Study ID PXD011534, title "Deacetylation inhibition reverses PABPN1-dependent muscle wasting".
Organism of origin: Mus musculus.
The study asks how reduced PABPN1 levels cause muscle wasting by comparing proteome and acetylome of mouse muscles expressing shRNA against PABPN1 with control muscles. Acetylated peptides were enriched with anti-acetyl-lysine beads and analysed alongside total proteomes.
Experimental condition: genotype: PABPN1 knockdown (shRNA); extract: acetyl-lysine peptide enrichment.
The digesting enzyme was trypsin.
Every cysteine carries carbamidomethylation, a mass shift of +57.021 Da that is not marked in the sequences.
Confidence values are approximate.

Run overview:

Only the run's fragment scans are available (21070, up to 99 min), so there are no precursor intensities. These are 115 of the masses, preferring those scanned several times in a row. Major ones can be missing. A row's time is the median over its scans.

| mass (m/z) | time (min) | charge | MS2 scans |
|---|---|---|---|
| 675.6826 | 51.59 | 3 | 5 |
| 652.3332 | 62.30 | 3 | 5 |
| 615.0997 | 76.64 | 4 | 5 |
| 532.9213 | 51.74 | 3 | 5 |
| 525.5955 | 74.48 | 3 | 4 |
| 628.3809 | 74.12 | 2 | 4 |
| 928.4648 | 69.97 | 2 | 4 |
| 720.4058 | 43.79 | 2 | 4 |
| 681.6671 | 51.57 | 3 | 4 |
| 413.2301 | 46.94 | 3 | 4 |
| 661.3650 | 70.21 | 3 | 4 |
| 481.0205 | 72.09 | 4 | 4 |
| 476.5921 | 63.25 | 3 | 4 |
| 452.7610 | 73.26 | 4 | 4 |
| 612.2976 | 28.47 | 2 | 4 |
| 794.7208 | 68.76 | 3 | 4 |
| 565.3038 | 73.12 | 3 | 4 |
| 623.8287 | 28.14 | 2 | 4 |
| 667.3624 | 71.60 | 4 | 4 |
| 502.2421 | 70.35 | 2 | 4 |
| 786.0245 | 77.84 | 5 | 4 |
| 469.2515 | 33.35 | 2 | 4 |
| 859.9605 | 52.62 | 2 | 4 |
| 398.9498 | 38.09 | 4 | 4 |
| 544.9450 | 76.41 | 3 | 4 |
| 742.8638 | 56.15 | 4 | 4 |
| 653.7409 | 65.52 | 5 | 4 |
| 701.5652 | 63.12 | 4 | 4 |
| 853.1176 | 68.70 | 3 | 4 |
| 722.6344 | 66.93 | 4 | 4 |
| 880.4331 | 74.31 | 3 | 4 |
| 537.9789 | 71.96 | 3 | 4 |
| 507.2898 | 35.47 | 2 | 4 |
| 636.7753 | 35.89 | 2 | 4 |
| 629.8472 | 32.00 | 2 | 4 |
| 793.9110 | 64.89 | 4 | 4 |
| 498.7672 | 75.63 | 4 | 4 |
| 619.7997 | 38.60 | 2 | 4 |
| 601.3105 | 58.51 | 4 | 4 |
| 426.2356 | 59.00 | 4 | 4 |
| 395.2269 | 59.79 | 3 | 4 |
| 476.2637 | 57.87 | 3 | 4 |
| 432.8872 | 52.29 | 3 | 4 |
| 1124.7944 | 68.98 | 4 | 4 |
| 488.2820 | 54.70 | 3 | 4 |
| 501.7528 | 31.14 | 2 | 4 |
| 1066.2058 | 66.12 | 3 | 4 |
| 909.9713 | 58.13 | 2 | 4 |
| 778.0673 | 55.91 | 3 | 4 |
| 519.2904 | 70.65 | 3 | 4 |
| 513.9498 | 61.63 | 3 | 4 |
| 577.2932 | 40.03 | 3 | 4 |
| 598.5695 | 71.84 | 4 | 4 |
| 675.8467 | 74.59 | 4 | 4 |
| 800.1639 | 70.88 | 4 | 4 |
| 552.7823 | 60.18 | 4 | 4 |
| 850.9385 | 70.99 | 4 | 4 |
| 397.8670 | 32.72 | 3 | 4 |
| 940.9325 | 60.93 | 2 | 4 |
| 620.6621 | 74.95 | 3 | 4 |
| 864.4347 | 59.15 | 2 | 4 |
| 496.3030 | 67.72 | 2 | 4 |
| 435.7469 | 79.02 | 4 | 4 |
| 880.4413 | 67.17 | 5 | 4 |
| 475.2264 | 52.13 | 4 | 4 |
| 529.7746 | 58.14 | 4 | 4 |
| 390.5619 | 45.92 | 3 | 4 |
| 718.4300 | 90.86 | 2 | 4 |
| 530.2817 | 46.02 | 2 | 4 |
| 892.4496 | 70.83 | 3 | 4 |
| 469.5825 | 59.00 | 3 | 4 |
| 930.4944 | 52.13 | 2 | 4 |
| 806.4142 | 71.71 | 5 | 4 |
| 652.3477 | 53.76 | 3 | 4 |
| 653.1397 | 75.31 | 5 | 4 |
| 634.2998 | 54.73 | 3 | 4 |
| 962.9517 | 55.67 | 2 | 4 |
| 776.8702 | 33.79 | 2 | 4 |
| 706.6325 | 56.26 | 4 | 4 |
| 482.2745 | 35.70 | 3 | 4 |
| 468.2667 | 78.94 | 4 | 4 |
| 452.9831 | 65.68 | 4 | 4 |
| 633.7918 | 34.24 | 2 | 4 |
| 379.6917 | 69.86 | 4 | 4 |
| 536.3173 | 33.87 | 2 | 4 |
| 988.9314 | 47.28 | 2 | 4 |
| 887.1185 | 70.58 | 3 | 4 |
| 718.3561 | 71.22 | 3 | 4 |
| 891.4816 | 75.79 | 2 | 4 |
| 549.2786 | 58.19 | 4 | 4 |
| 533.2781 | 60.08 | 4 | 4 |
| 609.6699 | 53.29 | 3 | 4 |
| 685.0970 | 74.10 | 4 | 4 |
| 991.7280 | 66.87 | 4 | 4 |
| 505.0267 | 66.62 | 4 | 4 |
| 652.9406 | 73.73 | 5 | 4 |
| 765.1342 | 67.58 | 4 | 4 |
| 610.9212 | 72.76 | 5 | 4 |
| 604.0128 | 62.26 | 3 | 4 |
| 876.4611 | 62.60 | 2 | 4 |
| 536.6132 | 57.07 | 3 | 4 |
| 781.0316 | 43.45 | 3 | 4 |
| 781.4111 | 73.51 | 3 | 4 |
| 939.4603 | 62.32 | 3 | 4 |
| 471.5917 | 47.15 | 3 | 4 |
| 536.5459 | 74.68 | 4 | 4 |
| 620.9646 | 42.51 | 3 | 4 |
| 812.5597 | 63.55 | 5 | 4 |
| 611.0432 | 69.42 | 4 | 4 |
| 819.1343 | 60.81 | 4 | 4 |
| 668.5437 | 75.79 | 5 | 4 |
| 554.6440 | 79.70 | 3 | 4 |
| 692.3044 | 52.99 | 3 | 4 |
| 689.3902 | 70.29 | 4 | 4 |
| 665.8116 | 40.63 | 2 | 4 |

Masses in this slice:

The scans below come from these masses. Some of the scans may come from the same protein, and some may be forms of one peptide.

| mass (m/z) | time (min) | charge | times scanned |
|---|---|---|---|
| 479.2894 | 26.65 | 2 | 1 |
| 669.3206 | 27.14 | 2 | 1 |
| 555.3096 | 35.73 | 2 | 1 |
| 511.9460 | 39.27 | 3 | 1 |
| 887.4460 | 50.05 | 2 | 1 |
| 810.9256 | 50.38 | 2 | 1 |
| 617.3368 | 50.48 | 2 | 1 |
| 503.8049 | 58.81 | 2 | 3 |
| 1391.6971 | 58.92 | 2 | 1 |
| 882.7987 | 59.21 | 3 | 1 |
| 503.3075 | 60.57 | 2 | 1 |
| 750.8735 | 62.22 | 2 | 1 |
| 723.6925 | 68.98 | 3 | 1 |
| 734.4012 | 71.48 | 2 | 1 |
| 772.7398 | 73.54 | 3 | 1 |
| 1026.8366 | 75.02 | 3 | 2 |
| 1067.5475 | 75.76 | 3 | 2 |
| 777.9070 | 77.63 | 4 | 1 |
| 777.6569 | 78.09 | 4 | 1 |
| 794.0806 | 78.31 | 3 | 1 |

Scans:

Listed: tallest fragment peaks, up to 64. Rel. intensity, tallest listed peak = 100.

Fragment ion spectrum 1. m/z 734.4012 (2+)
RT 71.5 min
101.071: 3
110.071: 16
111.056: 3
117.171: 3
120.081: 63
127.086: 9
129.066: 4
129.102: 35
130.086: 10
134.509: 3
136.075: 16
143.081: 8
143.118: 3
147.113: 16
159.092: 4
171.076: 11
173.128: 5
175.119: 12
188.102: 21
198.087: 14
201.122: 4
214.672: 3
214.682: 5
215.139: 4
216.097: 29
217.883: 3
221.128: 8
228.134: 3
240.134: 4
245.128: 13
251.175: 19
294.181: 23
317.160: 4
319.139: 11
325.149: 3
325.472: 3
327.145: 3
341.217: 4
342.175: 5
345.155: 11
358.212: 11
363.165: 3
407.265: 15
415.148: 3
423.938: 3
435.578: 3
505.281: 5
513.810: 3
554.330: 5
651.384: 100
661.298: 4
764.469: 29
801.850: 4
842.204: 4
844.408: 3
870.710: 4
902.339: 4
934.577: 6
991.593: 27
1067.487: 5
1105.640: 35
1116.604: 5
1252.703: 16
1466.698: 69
Assigned peaks: 147.113 = y1 | 294.181 = y2 | 407.265 = y3 | 554.330 = y4 | 651.384 = y5 | 764.469 = y6 | 934.577 = y7 | 991.593 = y8 | 1105.640 = y9 | 1252.703 = y10 | 216.097 = b2 | 363.165 = b3 | 129.102 = y1-H2O | 130.086 = y1-NH3 | 198.087 = b2-H2O | 345.155 = b3-H2O | 188.102 = a2 | 228.134 = internal GK[+42.0106] | 245.128 = internal PF | 319.139 = internal FNG | 341.217 = internal GK[+42.0106]L | 342.175 = internal NGK[+42.0106] | 358.212 = internal LPF | 505.281 = internal PFLF | 120.081 = Imm-F | 143.118 = Imm-K(ac)
Proposed sequence: NTFNGK[+42.0106]LPFLFK
P(correct): 99%
Runners-up: none close

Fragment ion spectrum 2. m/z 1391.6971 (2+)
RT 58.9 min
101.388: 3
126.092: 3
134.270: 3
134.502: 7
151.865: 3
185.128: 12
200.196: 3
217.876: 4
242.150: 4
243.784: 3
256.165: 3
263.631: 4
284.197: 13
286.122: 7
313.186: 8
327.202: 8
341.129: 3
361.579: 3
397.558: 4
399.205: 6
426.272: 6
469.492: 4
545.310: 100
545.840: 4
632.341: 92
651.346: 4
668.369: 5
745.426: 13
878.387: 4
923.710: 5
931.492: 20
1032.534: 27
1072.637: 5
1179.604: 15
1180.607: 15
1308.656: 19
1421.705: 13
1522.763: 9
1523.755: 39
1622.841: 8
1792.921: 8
Assigned peaks: 545.310 = y5 | 632.341 = y6 | 745.426 = y7 | 931.492 = y9 | 1032.534 = y10 | 1179.604 = y11 | 1421.705 = y14 | 1522.763 = y15 | 185.128 = b2 | 284.197 = b3 | 426.272 = b5 | 668.369 = b7 | 651.346 = b7-NH3 | 242.150 = internal AVA | 286.122 = internal PGM | 313.186 = internal AVAA | 399.205 = internal PGMI | 126.092 = Imm-K(ac)-NH3 | 1180.607 = y11 iso1
Proposed sequence: IAVAAQNCYK[+42.0106]VTNGAFTGEISPGMIK
P(correct): 90%
Runners-up: none close

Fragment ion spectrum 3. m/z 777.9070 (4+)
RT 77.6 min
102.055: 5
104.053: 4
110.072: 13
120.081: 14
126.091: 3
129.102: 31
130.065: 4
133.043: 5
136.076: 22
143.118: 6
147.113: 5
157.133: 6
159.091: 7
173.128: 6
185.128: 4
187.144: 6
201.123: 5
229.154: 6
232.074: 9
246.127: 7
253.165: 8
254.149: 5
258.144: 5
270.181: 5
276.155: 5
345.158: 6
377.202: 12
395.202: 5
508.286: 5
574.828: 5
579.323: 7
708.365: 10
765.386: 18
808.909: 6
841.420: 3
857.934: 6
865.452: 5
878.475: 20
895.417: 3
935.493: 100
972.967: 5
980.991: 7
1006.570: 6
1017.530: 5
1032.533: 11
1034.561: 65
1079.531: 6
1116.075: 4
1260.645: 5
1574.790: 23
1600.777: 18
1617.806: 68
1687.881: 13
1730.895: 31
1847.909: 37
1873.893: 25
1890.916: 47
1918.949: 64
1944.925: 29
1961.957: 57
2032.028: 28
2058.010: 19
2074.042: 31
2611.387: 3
Assigned peaks: 147.113 = y1 | 276.155 = y2 | 377.202 = y3 | 1032.533 = y9 | 1260.645 = y11 | 808.909 = y14++ | 865.452 = y15++ | 980.991 = y17++ | 2074.042 = y18 | 395.202 = b4 | 508.286 = b5 | 579.323 = b6 | 708.365 = b7 | 765.386 = b8 | 878.475 = b9 | 935.493 = b10 | 1034.561 = b11 | 129.102 = y1-H2O | 258.144 = y2-H2O | 1006.570 = a11 | 270.181 = internal LGV | 345.158 = internal IAC | 102.055 = Imm-E | 110.072 = Imm-H | 126.091 = Imm-K(ac)-NH3 | 133.043 = Imm-C(cam) | 143.118 = Imm-K(ac)
Proposed sequence: VSHALAEGLGVIACIGEK[+42.0106]LDEREAGITEK at M+1
P(correct): 99%
Runners-up: none close

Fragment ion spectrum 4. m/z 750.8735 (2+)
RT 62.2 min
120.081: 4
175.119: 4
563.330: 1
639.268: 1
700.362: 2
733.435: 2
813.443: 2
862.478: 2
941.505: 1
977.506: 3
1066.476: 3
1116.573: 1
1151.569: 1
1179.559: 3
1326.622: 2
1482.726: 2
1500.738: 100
Assigned peaks: 175.119 = y1 | 813.443 = y6 | 941.505 = y7
Proposed sequence: ERGESQRQAPWR at M+1
P(correct): 45%
Runners-up: none close

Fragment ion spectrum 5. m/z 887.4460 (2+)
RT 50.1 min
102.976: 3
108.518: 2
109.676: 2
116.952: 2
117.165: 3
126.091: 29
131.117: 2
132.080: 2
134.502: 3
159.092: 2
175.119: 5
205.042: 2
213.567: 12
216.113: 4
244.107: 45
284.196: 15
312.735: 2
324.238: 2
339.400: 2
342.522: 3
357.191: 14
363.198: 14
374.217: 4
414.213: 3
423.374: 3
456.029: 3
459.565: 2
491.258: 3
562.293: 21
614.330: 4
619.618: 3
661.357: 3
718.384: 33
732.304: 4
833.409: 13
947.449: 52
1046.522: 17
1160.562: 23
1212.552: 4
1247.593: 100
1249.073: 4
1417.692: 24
Assigned peaks: 175.119 = y1 | 363.198 = y3 | 491.258 = y4 | 562.293 = y5 | 661.357 = y6 | 718.384 = y7 | 833.409 = y8 | 947.449 = y9 | 1046.522 = y10 | 1160.562 = y11 | 1247.593 = y12 | 1417.692 = y13 | 244.107 = b2 | 357.191 = b3 | 614.330 = b5 | 216.113 = a2 | 284.196 = internal LK[+42.0106] | 126.091 = Imm-K(ac)-NH3 | 159.092 = Imm-W
Proposed sequence: GWLK[+42.0106]SNVNDGVAQSTR
P(correct): 99%
Runners-up: none close

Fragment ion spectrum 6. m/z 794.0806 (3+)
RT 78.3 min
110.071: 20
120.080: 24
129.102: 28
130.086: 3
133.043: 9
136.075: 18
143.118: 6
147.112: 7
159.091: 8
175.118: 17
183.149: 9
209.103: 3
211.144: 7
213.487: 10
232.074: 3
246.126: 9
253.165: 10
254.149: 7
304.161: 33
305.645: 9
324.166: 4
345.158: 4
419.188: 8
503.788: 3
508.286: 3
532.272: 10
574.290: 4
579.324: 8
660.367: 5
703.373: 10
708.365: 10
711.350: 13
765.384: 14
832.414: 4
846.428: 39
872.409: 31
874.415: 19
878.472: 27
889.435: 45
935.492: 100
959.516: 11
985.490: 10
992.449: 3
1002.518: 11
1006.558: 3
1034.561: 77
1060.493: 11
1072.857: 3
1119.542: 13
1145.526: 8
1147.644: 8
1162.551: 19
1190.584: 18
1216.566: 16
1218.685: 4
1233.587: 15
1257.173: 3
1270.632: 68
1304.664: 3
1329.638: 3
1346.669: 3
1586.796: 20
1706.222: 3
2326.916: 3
Assigned peaks: 175.118 = y1 | 304.161 = y2 | 419.188 = y3 | 532.272 = y4 | 703.373 = y5 | 832.414 = y6 | 889.435 = y7 | 1002.518 = y8 | 1162.551 = y9 | 1233.587 = y10 | 1346.669 = y11 | 324.166 = b3 | 508.286 = b5 | 579.324 = b6 | 708.365 = b7 | 765.384 = b8 | 878.472 = b9 | 935.492 = b10 | 1034.561 = b11 | 1147.644 = b12 | 1218.685 = b13 | 872.409 = y7-NH3 | 985.490 = y8-NH3 | 1145.526 = y9-NH3 | 1216.566 = y10-NH3 | 1329.638 = y11-NH3 | 1006.558 = a11 | 209.103 = internal HA | 232.074 = internal AC | 345.158 = internal IAC | 110.071 = Imm-H | 133.043 = Imm-C(cam)
Proposed sequence: VSHALAEGLGVIACIGEK[+43.0058]LDER
P(correct): 90%
Runners-up: none close

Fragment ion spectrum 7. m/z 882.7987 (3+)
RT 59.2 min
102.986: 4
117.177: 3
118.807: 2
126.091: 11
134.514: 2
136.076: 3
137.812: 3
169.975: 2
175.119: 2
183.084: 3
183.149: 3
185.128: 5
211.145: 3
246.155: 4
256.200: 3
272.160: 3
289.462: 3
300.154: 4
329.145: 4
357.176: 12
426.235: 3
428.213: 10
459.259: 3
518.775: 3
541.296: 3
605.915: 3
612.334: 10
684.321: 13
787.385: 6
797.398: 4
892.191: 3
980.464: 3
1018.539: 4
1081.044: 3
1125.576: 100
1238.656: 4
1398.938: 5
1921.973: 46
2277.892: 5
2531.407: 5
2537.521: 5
Assigned peaks: 175.119 = y1 | 246.155 = y2 | 787.385 = y7 | 1125.576 = y10 | 1238.656 = y11 | 1921.973 = y17 | 185.128 = b2 | 612.334 = b6 | 1018.539 = b19-H2O++ | 183.149 = internal IP-CO | 211.145 = internal IP | 272.160 = internal EK[+42.0106]-CO | 300.154 = internal EK[+42.0106] | 329.145 = internal AAGE | 357.176 = internal GEK[+42.0106] | 426.235 = internal PLSQ | 428.213 = internal AGEK[+42.0106] | 684.321 = internal PLSQEE | 126.091 = Imm-K(ac)-NH3
Proposed sequence: IAAGEK[+42.0106]IPLSQEEIPLQGHAFEAR
P(correct): 90%
Runners-up: none close

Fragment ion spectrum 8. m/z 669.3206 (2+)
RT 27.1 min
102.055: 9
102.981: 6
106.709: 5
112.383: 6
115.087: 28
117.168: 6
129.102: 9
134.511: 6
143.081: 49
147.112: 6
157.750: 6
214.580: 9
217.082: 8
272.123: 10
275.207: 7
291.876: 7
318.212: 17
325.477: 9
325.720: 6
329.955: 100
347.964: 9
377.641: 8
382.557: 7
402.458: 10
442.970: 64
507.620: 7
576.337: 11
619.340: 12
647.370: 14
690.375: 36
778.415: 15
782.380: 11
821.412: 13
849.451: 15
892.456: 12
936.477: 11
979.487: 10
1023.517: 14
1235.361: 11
Assigned peaks: 147.112 = y1 | 318.212 = y2 | 619.340 = y5 | 690.375 = y6 | 821.412 = y7 | 892.456 = y8 | 979.487 = y9 | 143.081 = b2 | 272.123 = b3 | 129.102 = y1-H2O | 115.087 = a2 | 102.055 = Imm-E
Proposed sequence: AAESSAMAATEK[+43.0058]K
P(correct): 85%
Runners-up: none close

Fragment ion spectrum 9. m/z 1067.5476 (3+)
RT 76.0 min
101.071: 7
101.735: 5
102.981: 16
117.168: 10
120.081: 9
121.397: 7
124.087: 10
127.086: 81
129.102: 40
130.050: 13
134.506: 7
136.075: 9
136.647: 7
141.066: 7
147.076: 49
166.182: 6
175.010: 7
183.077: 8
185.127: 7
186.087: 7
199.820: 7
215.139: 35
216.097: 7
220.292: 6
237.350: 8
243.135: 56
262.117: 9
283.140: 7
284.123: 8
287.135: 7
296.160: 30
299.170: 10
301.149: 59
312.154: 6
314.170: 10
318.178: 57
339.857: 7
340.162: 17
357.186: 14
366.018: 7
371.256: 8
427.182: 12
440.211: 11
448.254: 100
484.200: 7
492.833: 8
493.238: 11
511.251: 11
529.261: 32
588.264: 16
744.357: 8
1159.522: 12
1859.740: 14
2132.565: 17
Assigned peaks: 147.076 = y1 | 243.135 = b2 | 314.170 = b3 | 529.261 = b5 | 1159.522 = b11 | 130.050 = y1-NH3 | 299.170 = y2-H2O | 296.160 = b3-H2O | 511.251 = b5-H2O | 215.139 = a2 | 186.087 = internal GGA | 216.097 = internal GAS | 287.135 = internal ASQ | 312.154 = internal PDV | 318.178 = internal GFL | 427.182 = internal PDVD | 440.211 = internal QPDV | 484.200 = internal PDVDG | 588.264 = internal PEFVD | 101.071 = Imm-Q | 120.081 = Imm-F
Proposed sequence: ELASQPDVDGFLVGGASLKPEFVDIINAK[+42.0106]Q at M+1
P(correct): 60%
Runners-up: none close

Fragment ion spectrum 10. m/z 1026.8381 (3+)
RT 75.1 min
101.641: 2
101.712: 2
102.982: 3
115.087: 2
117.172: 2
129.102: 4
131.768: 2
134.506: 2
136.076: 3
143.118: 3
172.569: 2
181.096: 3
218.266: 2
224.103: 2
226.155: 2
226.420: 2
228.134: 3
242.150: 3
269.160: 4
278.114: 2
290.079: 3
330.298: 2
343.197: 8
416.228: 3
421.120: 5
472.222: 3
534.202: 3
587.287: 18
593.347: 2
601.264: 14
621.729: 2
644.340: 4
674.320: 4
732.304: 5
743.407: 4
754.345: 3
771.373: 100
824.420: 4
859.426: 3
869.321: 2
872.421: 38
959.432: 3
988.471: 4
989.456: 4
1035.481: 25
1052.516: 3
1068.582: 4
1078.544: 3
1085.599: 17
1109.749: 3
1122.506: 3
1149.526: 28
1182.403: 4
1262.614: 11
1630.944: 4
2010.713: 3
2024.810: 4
Assigned peaks: 587.287 = y5 | 674.320 = y6 | 771.373 = y7 | 872.421 = y8 | 1035.481 = y9 | 1149.526 = y10 | 1262.614 = y11 | 242.150 = b3 | 343.197 = b4 | 472.222 = y4-H2O | 754.345 = y7-NH3 | 228.134 = internal LN | 278.114 = internal NY | 290.079 = internal CE | 421.120 = internal CEM | 534.202 = internal LCEM | 601.264 = internal PTLCE | 732.304 = internal PTLCEM | 136.076 = Imm-Y | 143.118 = Imm-K(ac)
Proposed sequence: AGLTPK[+42.0106]FIDVPTLCEMLNYTPSPSNNR at M+1
P(correct): 90%
Runners-up: none close

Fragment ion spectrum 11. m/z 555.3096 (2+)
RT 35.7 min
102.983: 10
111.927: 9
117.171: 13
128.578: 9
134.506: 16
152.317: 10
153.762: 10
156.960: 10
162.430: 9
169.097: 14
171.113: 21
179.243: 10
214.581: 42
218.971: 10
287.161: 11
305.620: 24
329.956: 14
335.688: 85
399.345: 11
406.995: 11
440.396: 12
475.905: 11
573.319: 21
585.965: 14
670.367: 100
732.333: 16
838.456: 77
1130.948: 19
Assigned peaks: 573.319 = y4 | 670.367 = y5 | 335.688 = y5++ | 838.456 = y7 | 171.113 = b2 | 169.097 = internal PA
Proposed sequence: AVTPAPPMK[+42.0106]R
P(correct): 90%
Runners-up: none close

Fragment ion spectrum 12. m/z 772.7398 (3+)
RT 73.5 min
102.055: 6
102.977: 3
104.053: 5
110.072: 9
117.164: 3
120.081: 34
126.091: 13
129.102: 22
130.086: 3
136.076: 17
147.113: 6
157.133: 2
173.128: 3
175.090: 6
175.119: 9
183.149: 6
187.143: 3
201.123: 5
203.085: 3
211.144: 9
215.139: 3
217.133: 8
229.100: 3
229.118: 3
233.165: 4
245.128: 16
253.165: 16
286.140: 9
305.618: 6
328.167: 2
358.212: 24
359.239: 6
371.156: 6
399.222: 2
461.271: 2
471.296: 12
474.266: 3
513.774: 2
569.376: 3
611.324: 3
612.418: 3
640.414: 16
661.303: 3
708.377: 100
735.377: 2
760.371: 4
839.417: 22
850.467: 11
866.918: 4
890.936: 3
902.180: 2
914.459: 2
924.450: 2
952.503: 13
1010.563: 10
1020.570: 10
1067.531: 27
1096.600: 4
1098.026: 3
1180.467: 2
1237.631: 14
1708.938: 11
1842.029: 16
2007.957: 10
Assigned peaks: 175.119 = y1 | 359.239 = y3 | 474.266 = y4 | 611.324 = y5 | 708.377 = y6 | 839.417 = y7 | 952.503 = y8 | 1067.531 = y9 | 1237.631 = y10 | 866.918 = y15++ | 211.144 = b2 | 358.212 = b3 | 471.296 = b4 | 914.459 = y16-H2O++ | 183.149 = a2 | 173.128 = internal LS-CO | 201.123 = internal LS | 217.133 = internal PF-CO | 229.100 = internal MP | 229.118 = internal DL | 245.128 = internal PF | 286.140 = internal K[+42.0106]D | 399.222 = internal K[+42.0106]DL | 461.271 = internal FLLS | 104.053 = Imm-M | 110.072 = Imm-H | 120.081 = Imm-F | 126.091 = Imm-K(ac)-NH3 | 136.076 = Imm-Y
Proposed sequence: IPFLLSGTSYK[+42.0106]DLMPHDLAR
P(correct): 99%
Runners-up: none close

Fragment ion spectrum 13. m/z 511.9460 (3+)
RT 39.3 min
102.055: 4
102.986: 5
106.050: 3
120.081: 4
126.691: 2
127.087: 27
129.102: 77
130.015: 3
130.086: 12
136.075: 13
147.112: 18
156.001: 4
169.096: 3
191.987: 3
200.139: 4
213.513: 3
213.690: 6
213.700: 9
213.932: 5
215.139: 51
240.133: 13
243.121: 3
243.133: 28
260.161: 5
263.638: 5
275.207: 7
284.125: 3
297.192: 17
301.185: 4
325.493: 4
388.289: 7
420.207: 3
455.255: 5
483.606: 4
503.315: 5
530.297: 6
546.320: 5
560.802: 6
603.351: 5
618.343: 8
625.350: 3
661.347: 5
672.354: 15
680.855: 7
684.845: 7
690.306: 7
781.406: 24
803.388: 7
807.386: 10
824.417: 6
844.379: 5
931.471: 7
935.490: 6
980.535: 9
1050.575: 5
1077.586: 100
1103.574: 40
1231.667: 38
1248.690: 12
Assigned peaks: none made
Proposed sequence: none found

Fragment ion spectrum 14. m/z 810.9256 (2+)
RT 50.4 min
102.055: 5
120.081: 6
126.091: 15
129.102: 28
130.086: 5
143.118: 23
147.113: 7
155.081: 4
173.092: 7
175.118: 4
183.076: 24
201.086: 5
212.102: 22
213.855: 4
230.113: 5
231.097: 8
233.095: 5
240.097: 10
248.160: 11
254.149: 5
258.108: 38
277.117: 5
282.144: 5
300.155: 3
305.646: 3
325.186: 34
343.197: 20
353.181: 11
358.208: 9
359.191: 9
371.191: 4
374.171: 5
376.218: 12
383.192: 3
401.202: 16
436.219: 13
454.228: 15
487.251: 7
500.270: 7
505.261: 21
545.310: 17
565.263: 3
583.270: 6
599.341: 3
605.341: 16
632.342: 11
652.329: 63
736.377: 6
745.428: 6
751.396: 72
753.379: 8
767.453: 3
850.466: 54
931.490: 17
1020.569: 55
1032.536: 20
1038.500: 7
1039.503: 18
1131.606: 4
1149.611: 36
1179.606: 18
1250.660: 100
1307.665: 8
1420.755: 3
Assigned peaks: 147.113 = y1 | 248.160 = y2 | 376.218 = y3 | 505.261 = y4 | 652.329 = y5 | 751.396 = y6 | 850.466 = y7 | 1020.569 = y8 | 1149.611 = y9 | 1250.660 = y10 | 1420.755 = y12 | 201.086 = b2 | 258.108 = b3 | 371.191 = b4 | 129.102 = y1-H2O | 130.086 = y1-NH3 | 358.208 = y3-H2O | 359.191 = y3-NH3 | 487.251 = y4-H2O | 1131.606 = y9-H2O | 183.076 = b2-H2O | 240.097 = b3-H2O | 353.181 = b4-H2O | 454.228 = b5-H2O | 583.270 = b6-H2O | 753.379 = b7-H2O | 102.055 = a1 | 173.092 = a2 | 230.113 = a3 | 343.197 = a4 | 231.097 = internal TE | 277.117 = internal FE | 282.144 = internal EK[+42.0106]-H2O | 300.155 = internal EK[+42.0106] | 383.192 = internal TEK[+42.0106]-H2O | 401.202 = internal TEK[+42.0106] | 500.270 = internal TEK[+42.0106]V | 120.081 = Imm-F | 126.091 = Imm-K(ac)-NH3 | 143.118 = Imm-K(ac)
Proposed sequence: EAGITEK[+42.0106]VVFEQTK
P(correct): 99%
Runners-up: none close

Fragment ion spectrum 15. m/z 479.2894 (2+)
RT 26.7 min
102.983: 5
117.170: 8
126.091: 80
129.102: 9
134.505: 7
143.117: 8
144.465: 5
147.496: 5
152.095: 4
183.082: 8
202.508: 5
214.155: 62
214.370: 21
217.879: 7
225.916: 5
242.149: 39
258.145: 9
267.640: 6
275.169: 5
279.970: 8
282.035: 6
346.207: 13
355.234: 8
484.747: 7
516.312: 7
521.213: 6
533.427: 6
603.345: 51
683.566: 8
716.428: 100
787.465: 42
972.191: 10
Assigned peaks: 603.345 = y5 | 716.428 = y6 | 787.465 = y7 | 242.149 = b2 | 355.234 = b3 | 143.117 = a1 | 214.155 = a2 | 126.091 = Imm-K(ac)-NH3
Proposed sequence: K[+42.0106]ALDSILR
P(correct): 85%
Runners-up: none close

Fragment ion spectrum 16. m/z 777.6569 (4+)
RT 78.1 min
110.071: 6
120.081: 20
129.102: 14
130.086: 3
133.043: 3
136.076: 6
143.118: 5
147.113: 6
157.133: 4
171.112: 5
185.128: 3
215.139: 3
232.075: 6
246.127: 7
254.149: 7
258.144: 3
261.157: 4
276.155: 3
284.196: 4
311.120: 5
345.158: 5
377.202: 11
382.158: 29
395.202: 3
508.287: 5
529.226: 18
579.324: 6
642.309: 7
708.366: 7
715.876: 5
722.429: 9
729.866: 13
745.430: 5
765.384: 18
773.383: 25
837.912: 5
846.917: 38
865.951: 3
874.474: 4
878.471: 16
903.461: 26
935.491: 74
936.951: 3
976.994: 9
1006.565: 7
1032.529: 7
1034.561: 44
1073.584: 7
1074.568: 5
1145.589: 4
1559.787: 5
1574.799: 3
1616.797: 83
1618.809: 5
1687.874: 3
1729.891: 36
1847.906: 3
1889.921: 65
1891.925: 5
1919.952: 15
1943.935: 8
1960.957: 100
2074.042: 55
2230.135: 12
Compared with scan 6, the neutral mass is about 727.38 Da heavier. Shared peaks include that scan's b5, b6, b7, b8, b9, b10 and b11. Moved by the same mass: that scan's y6 to 1559.787 (y13 here), y7 to 1616.797 (y14 here), y8 to 1729.891 (y15 here), y9 to 1889.921 (y16 here), y10 to 1960.957 (y17 here).
Assigned peaks: 147.113 = y1 | 276.155 = y2 | 377.202 = y3 | 1032.529 = y9 | 715.876 = y12++ | 1559.787 = y13 | 1616.797 = y14 | 1729.891 = y15 | 1889.921 = y16 | 1960.957 = y17 | 2074.042 = y18 | 2230.135 = y20 | 395.202 = b4 | 508.287 = b5 | 579.324 = b6 | 708.366 = b7 | 765.384 = b8 | 878.471 = b9 | 935.491 = b10 | 1034.561 = b11 | 129.102 = y1-H2O | 130.086 = y1-NH3 | 258.144 = y2-H2O | 936.951 = y16-NH3++ | 1943.935 = y17-NH3 | 1006.565 = a11 | 157.133 = internal AL-CO | 171.112 = internal GL | 185.128 = internal AL | 215.139 = internal IT | 232.075 = internal AC | 284.196 = internal K[+42.0106]L | 345.158 = internal IAC | 110.071 = Imm-H | 133.043 = Imm-C(cam) | 143.118 = Imm-K(ac)
Proposed sequence: VSHALAEGLGVIACIGEK[+42.0106]LDEREAGITEK
P(correct): 99%
Runners-up: none close

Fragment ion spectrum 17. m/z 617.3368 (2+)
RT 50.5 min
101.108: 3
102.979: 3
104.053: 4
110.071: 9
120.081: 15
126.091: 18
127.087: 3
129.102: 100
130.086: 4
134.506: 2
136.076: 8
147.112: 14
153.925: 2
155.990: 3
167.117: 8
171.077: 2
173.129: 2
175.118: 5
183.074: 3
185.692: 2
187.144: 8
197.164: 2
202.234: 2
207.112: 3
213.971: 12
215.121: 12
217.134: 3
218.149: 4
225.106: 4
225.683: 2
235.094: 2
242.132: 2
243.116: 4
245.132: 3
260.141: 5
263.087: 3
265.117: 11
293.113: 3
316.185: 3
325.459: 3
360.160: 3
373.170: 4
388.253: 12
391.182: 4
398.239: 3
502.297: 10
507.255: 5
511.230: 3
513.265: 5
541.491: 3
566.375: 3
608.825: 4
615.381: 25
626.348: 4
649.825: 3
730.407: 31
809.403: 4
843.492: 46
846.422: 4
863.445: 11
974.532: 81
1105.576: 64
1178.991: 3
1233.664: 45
Assigned peaks: 147.112 = y1 | 218.149 = y2 | 388.253 = y3 | 502.297 = y4 | 615.381 = y5 | 730.407 = y6 | 843.492 = y7 | 974.532 = y8 | 1105.576 = y9 | 260.141 = b2 | 391.182 = b3 | 846.422 = b7 | 129.102 = y1-H2O | 130.086 = y1-NH3 | 242.132 = b2-H2O | 243.116 = b2-NH3 | 373.170 = b3-H2O | 101.108 = a1 | 608.825 = parent-NH3++ | 1233.664 = parent | 217.134 = internal ML-CO | 235.094 = internal MM-CO | 245.132 = internal ML | 263.087 = internal MM | 360.160 = internal MLD | 398.239 = internal LNK[+42.0106] | 513.265 = internal DLNK[+42.0106] | 104.053 = Imm-M | 126.091 = Imm-K(ac)-NH3
Proposed sequence: KMMLDLNK[+42.0106]AK
P(correct): 99%
Runners-up: none close

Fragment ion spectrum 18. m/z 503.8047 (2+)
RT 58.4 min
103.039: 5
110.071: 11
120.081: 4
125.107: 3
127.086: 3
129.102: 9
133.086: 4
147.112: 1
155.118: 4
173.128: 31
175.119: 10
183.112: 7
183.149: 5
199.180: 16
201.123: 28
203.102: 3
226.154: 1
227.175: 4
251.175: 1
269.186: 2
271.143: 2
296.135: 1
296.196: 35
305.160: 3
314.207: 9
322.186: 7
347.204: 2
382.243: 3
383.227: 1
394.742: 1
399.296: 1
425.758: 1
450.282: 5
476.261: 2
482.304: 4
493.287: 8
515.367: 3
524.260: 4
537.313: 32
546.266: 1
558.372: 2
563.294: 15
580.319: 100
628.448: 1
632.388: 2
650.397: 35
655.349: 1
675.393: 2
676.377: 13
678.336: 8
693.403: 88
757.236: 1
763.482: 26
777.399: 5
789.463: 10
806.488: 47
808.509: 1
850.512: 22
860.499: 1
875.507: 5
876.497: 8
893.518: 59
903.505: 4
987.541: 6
Assigned peaks: 175.119 = y1 | 322.186 = y2 | 493.287 = y3 | 580.319 = y4 | 693.403 = y5 | 347.204 = y5++ | 806.488 = y6 | 893.518 = y7 | 201.123 = b2 | 314.207 = b3 | 305.160 = y2-NH3 | 476.261 = y3-NH3 | 563.294 = y4-NH3 | 675.393 = y5-H2O | 676.377 = y5-NH3 | 789.463 = y6-NH3 | 394.742 = y6-H2O++ | 875.507 = y7-H2O | 876.497 = y7-NH3 | 183.112 = b2-H2O | 296.196 = b3-H2O | 173.128 = a2 | 199.180 = internal LL-CO | 227.175 = internal LL | 120.081 = Imm-F
Proposed sequence: LSLLSK[+43.0058]FR
P(correct): 45%
Runners-up: ISLLSK[+43.0058]FR - 45%
Mass alone cannot separate the I and L versions.

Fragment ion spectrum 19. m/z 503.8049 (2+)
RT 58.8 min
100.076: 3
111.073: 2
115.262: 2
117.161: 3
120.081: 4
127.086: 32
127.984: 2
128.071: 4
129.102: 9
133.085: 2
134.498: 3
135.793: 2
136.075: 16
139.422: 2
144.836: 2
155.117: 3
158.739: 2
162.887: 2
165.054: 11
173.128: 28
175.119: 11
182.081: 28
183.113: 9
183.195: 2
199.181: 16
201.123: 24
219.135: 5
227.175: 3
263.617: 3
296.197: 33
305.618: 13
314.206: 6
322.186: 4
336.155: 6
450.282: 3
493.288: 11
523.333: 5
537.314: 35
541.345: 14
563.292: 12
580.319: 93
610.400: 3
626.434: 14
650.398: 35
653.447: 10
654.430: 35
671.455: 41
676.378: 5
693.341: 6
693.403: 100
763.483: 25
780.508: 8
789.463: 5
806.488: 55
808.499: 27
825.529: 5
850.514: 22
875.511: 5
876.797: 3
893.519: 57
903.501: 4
Assigned peaks: 175.119 = y1 | 322.186 = y2 | 493.288 = y3 | 580.319 = y4 | 693.403 = y5 | 806.488 = y6 | 893.519 = y7 | 201.123 = b2 | 314.206 = b3 | 563.292 = y4-NH3 | 676.378 = y5-NH3 | 789.463 = y6-NH3 | 875.511 = y7-H2O | 183.113 = b2-H2O | 296.197 = b3-H2O | 173.128 = a2 | 199.181 = internal LL-CO | 227.175 = internal LL | 120.081 = Imm-F
Proposed sequence: LSLLSK[+43.0058]FR
P(correct): 45%
Runners-up: ISLLSK[+43.0058]FR - 45%
Mass alone cannot separate the I and L versions.

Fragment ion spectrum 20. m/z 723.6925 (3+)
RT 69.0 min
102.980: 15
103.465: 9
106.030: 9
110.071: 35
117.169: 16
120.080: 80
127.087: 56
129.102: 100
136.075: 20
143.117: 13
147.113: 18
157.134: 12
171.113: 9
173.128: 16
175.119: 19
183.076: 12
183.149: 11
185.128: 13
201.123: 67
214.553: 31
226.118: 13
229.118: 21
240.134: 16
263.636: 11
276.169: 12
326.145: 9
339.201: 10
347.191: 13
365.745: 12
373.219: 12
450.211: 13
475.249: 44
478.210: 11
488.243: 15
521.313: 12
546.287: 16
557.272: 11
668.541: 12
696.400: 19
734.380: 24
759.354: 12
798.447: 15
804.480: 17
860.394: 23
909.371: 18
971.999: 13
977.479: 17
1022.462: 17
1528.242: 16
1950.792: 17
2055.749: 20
Assigned peaks: 175.119 = y1 | 373.219 = y3 | 488.243 = y4 | 734.380 = y6 | 909.371 = b8 | 1022.462 = b9 | 120.080 = Imm-F | 143.117 = Imm-K(ac)
Proposed sequence: KSFNDDAMLIEK[+42.0106]FVDTPR at M+1
P(correct): 85%
Runners-up: none close

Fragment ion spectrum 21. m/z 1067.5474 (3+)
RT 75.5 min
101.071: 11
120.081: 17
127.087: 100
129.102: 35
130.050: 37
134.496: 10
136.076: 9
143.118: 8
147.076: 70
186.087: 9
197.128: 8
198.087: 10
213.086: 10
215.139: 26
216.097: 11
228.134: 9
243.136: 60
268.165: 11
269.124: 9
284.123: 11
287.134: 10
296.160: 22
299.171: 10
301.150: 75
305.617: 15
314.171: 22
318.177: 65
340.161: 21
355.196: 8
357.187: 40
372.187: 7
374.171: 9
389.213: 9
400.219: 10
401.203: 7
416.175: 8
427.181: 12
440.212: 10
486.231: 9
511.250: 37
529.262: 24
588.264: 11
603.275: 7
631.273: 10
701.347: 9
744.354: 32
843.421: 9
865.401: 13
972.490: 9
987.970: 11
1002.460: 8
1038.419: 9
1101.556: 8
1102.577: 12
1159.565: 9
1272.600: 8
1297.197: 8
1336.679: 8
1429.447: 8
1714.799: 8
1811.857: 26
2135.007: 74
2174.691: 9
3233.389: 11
Assigned peaks: 147.076 = y1 | 318.177 = y2 | 389.213 = y3 | 243.136 = b2 | 314.171 = b3 | 401.203 = b4 | 529.262 = b5 | 1272.600 = b12 | 130.050 = y1-NH3 | 301.150 = y2-NH3 | 372.187 = y3-NH3 | 486.231 = y4-NH3 | 296.160 = b3-H2O | 511.250 = b5-H2O | 215.139 = a2 | 186.087 = internal NA | 198.087 = internal SQ-H2O | 213.086 = internal PD | 216.097 = internal SQ | 228.134 = internal IN | 269.124 = internal ASQ-H2O | 287.134 = internal ASQ | 299.171 = internal INA | 355.196 = internal KPE | 357.187 = internal NAK[+43.0058] | 374.171 = internal PEF | 400.219 = internal LASQ | 427.181 = internal PDVD | 440.212 = internal QPDV | 588.264 = internal PEFVD | 631.273 = internal PDVDGF | 701.347 = internal PEFVDI | 101.071 = Imm-Q | 120.081 = Imm-F
Proposed sequence: ELASQPDVDGFLVGGASLKPEFVDIINAK[+43.0058]Q
P(correct): 40%
Runners-up: none close

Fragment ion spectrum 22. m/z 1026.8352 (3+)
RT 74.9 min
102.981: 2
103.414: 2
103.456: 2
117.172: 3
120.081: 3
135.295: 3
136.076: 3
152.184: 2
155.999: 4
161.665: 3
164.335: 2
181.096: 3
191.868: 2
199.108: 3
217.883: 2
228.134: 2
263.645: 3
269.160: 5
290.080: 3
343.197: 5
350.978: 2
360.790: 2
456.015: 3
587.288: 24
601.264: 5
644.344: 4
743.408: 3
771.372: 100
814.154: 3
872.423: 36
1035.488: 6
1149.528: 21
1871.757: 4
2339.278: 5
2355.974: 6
Assigned peaks: 587.288 = y5 | 771.372 = y7 | 872.423 = y8 | 1035.488 = y9 | 1149.528 = y10 | 343.197 = b4 | 181.096 = internal TP-H2O | 199.108 = internal TP | 228.134 = internal LN | 290.080 = internal CE | 601.264 = internal PTLCE | 120.081 = Imm-F | 136.076 = Imm-Y
Proposed sequence: AGLTPK[+42.0106]FIDVPTLCEMLNYTPSPSNNR at M+1
P(correct): 60%
Runners-up: none close

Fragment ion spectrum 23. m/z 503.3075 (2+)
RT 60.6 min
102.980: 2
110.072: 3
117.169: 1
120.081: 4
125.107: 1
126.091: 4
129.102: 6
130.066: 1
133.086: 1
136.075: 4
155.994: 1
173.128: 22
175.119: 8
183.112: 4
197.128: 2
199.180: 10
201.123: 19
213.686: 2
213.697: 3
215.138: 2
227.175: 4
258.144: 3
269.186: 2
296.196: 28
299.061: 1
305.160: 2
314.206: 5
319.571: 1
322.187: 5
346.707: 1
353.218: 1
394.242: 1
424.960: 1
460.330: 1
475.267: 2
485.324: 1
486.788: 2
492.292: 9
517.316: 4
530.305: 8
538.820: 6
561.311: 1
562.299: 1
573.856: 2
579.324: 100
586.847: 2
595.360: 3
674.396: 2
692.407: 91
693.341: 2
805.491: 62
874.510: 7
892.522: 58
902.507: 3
Assigned peaks: 175.119 = y1 | 322.187 = y2 | 492.292 = y3 | 579.324 = y4 | 692.407 = y5 | 346.707 = y5++ | 805.491 = y6 | 892.522 = y7 | 201.123 = b2 | 314.206 = b3 | 305.160 = y2-NH3 | 475.267 = y3-NH3 | 561.311 = y4-H2O | 562.299 = y4-NH3 | 674.396 = y5-H2O | 394.242 = y6-H2O++ | 874.510 = y7-H2O | 183.112 = b2-H2O | 296.196 = b3-H2O | 173.128 = a2 | 199.180 = internal LL-CO | 227.175 = internal LL | 258.144 = internal SK[+42.0106] | 120.081 = Imm-F | 126.091 = Imm-K(ac)-NH3
Proposed sequence: LSLLSK[+42.0106]FR
P(correct): 98%
Runners-up: none close

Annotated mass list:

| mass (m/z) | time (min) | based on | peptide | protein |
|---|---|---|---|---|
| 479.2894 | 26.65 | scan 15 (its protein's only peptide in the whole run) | K[+42.0106]ALDSILR | Fryl (rests on one peptide) |
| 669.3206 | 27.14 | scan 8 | AAESSAMAATEK[+43.0058]K | Ndufa7 |
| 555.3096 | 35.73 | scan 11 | AVTPAPPMK[+42.0106]R | Ndufa7 |
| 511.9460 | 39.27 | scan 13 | unlabelled | - |
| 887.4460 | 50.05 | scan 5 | GWLK[+42.0106]SNVNDGVAQSTR | Tpi1 |
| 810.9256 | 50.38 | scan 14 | EAGITEK[+42.0106]VVFEQTK | Tpi1 |
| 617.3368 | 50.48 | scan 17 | KMMLDLNK[+42.0106]AK | Hadhb |
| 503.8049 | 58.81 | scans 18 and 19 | LSLLSK[+43.0058]FR (I or L uncertain) | Hadhb (or a close relative) |
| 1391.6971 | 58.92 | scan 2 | IAVAAQNCYK[+42.0106]VTNGAFTGEISPGMIK | Tpi1 |
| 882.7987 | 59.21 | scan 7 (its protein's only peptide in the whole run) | IAAGEK[+42.0106]IPLSQEEIPLQGHAFEAR | Mccc1 (rests on one peptide) |
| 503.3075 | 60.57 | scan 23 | LSLLSK[+42.0106]FR | Hadhb (or a close relative) |
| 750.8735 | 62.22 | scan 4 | ERGESQRQAPWR at M+1 (only a guess) | - |
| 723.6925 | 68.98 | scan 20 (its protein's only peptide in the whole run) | KSFNDDAMLIEK[+42.0106]FVDTPR at M+1 | Mccc1 (rests on one peptide) |
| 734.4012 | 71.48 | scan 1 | NTFNGK[+42.0106]LPFLFK | Mpi |
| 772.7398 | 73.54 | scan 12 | IPFLLSGTSYK[+42.0106]DLMPHDLAR | Hadhb |
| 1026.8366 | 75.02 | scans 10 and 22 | AGLTPK[+42.0106]FIDVPTLCEMLNYTPSPSNNR at M+1 | Mpi |
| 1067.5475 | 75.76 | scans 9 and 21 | ELASQPDVDGFLVGGASLKPEFVDIINAK[+42.0106]Q at M+1 (uncertain) | Tpi1, if the peptide is right |
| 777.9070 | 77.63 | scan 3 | VSHALAEGLGVIACIGEK[+42.0106]LDEREAGITEK at M+1 | Tpi1 |
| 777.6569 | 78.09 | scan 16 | VSHALAEGLGVIACIGEK[+42.0106]LDEREAGITEK | Tpi1 |
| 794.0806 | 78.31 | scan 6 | VSHALAEGLGVIACIGEK[+43.0058]LDER | Tpi1 |

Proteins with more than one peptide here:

- Scans 1 and 10: 2 peptides of Mannose-6-phosphate isomerase (Mpi, Q924M7). These scans cover residues 88-99 and 296-322 of its 423 residues. Scan 22 may belong here too.
- Scans 2, 3, 5, 6, 14 and 16: 5 peptides of Triosephosphate isomerase (Tpi1, P17751). These scans cover residues 60-85, 114-149 and 191-206 of its 249 residues. Scans 9 and 21 may belong here too.
- Scans 7 and 20: 2 peptides of Methylcrotonoyl-CoA carboxylase subunit alpha, mitochondrial (Mccc1, Q99MR8). These scans cover residues 233-250 and 358-381 of its 717 residues.
- Scans 8 and 11: 2 peptides of NADH dehydrogenase [ubiquinone] 1 alpha subcomplex subunit 7 (Ndufa7, Q9Z1P6). These scans cover residues 81-103 of its 113 residues.
- Scans 12, 17, 18, 19 and 23: 3 peptides of Trifunctional enzyme subunit beta, mitochondrial (Hadhb, Q99JY0). These scans cover residues 63-82, 182-191 and 197-204 of its 475 residues. 1 of the peptides could also come from a close relative.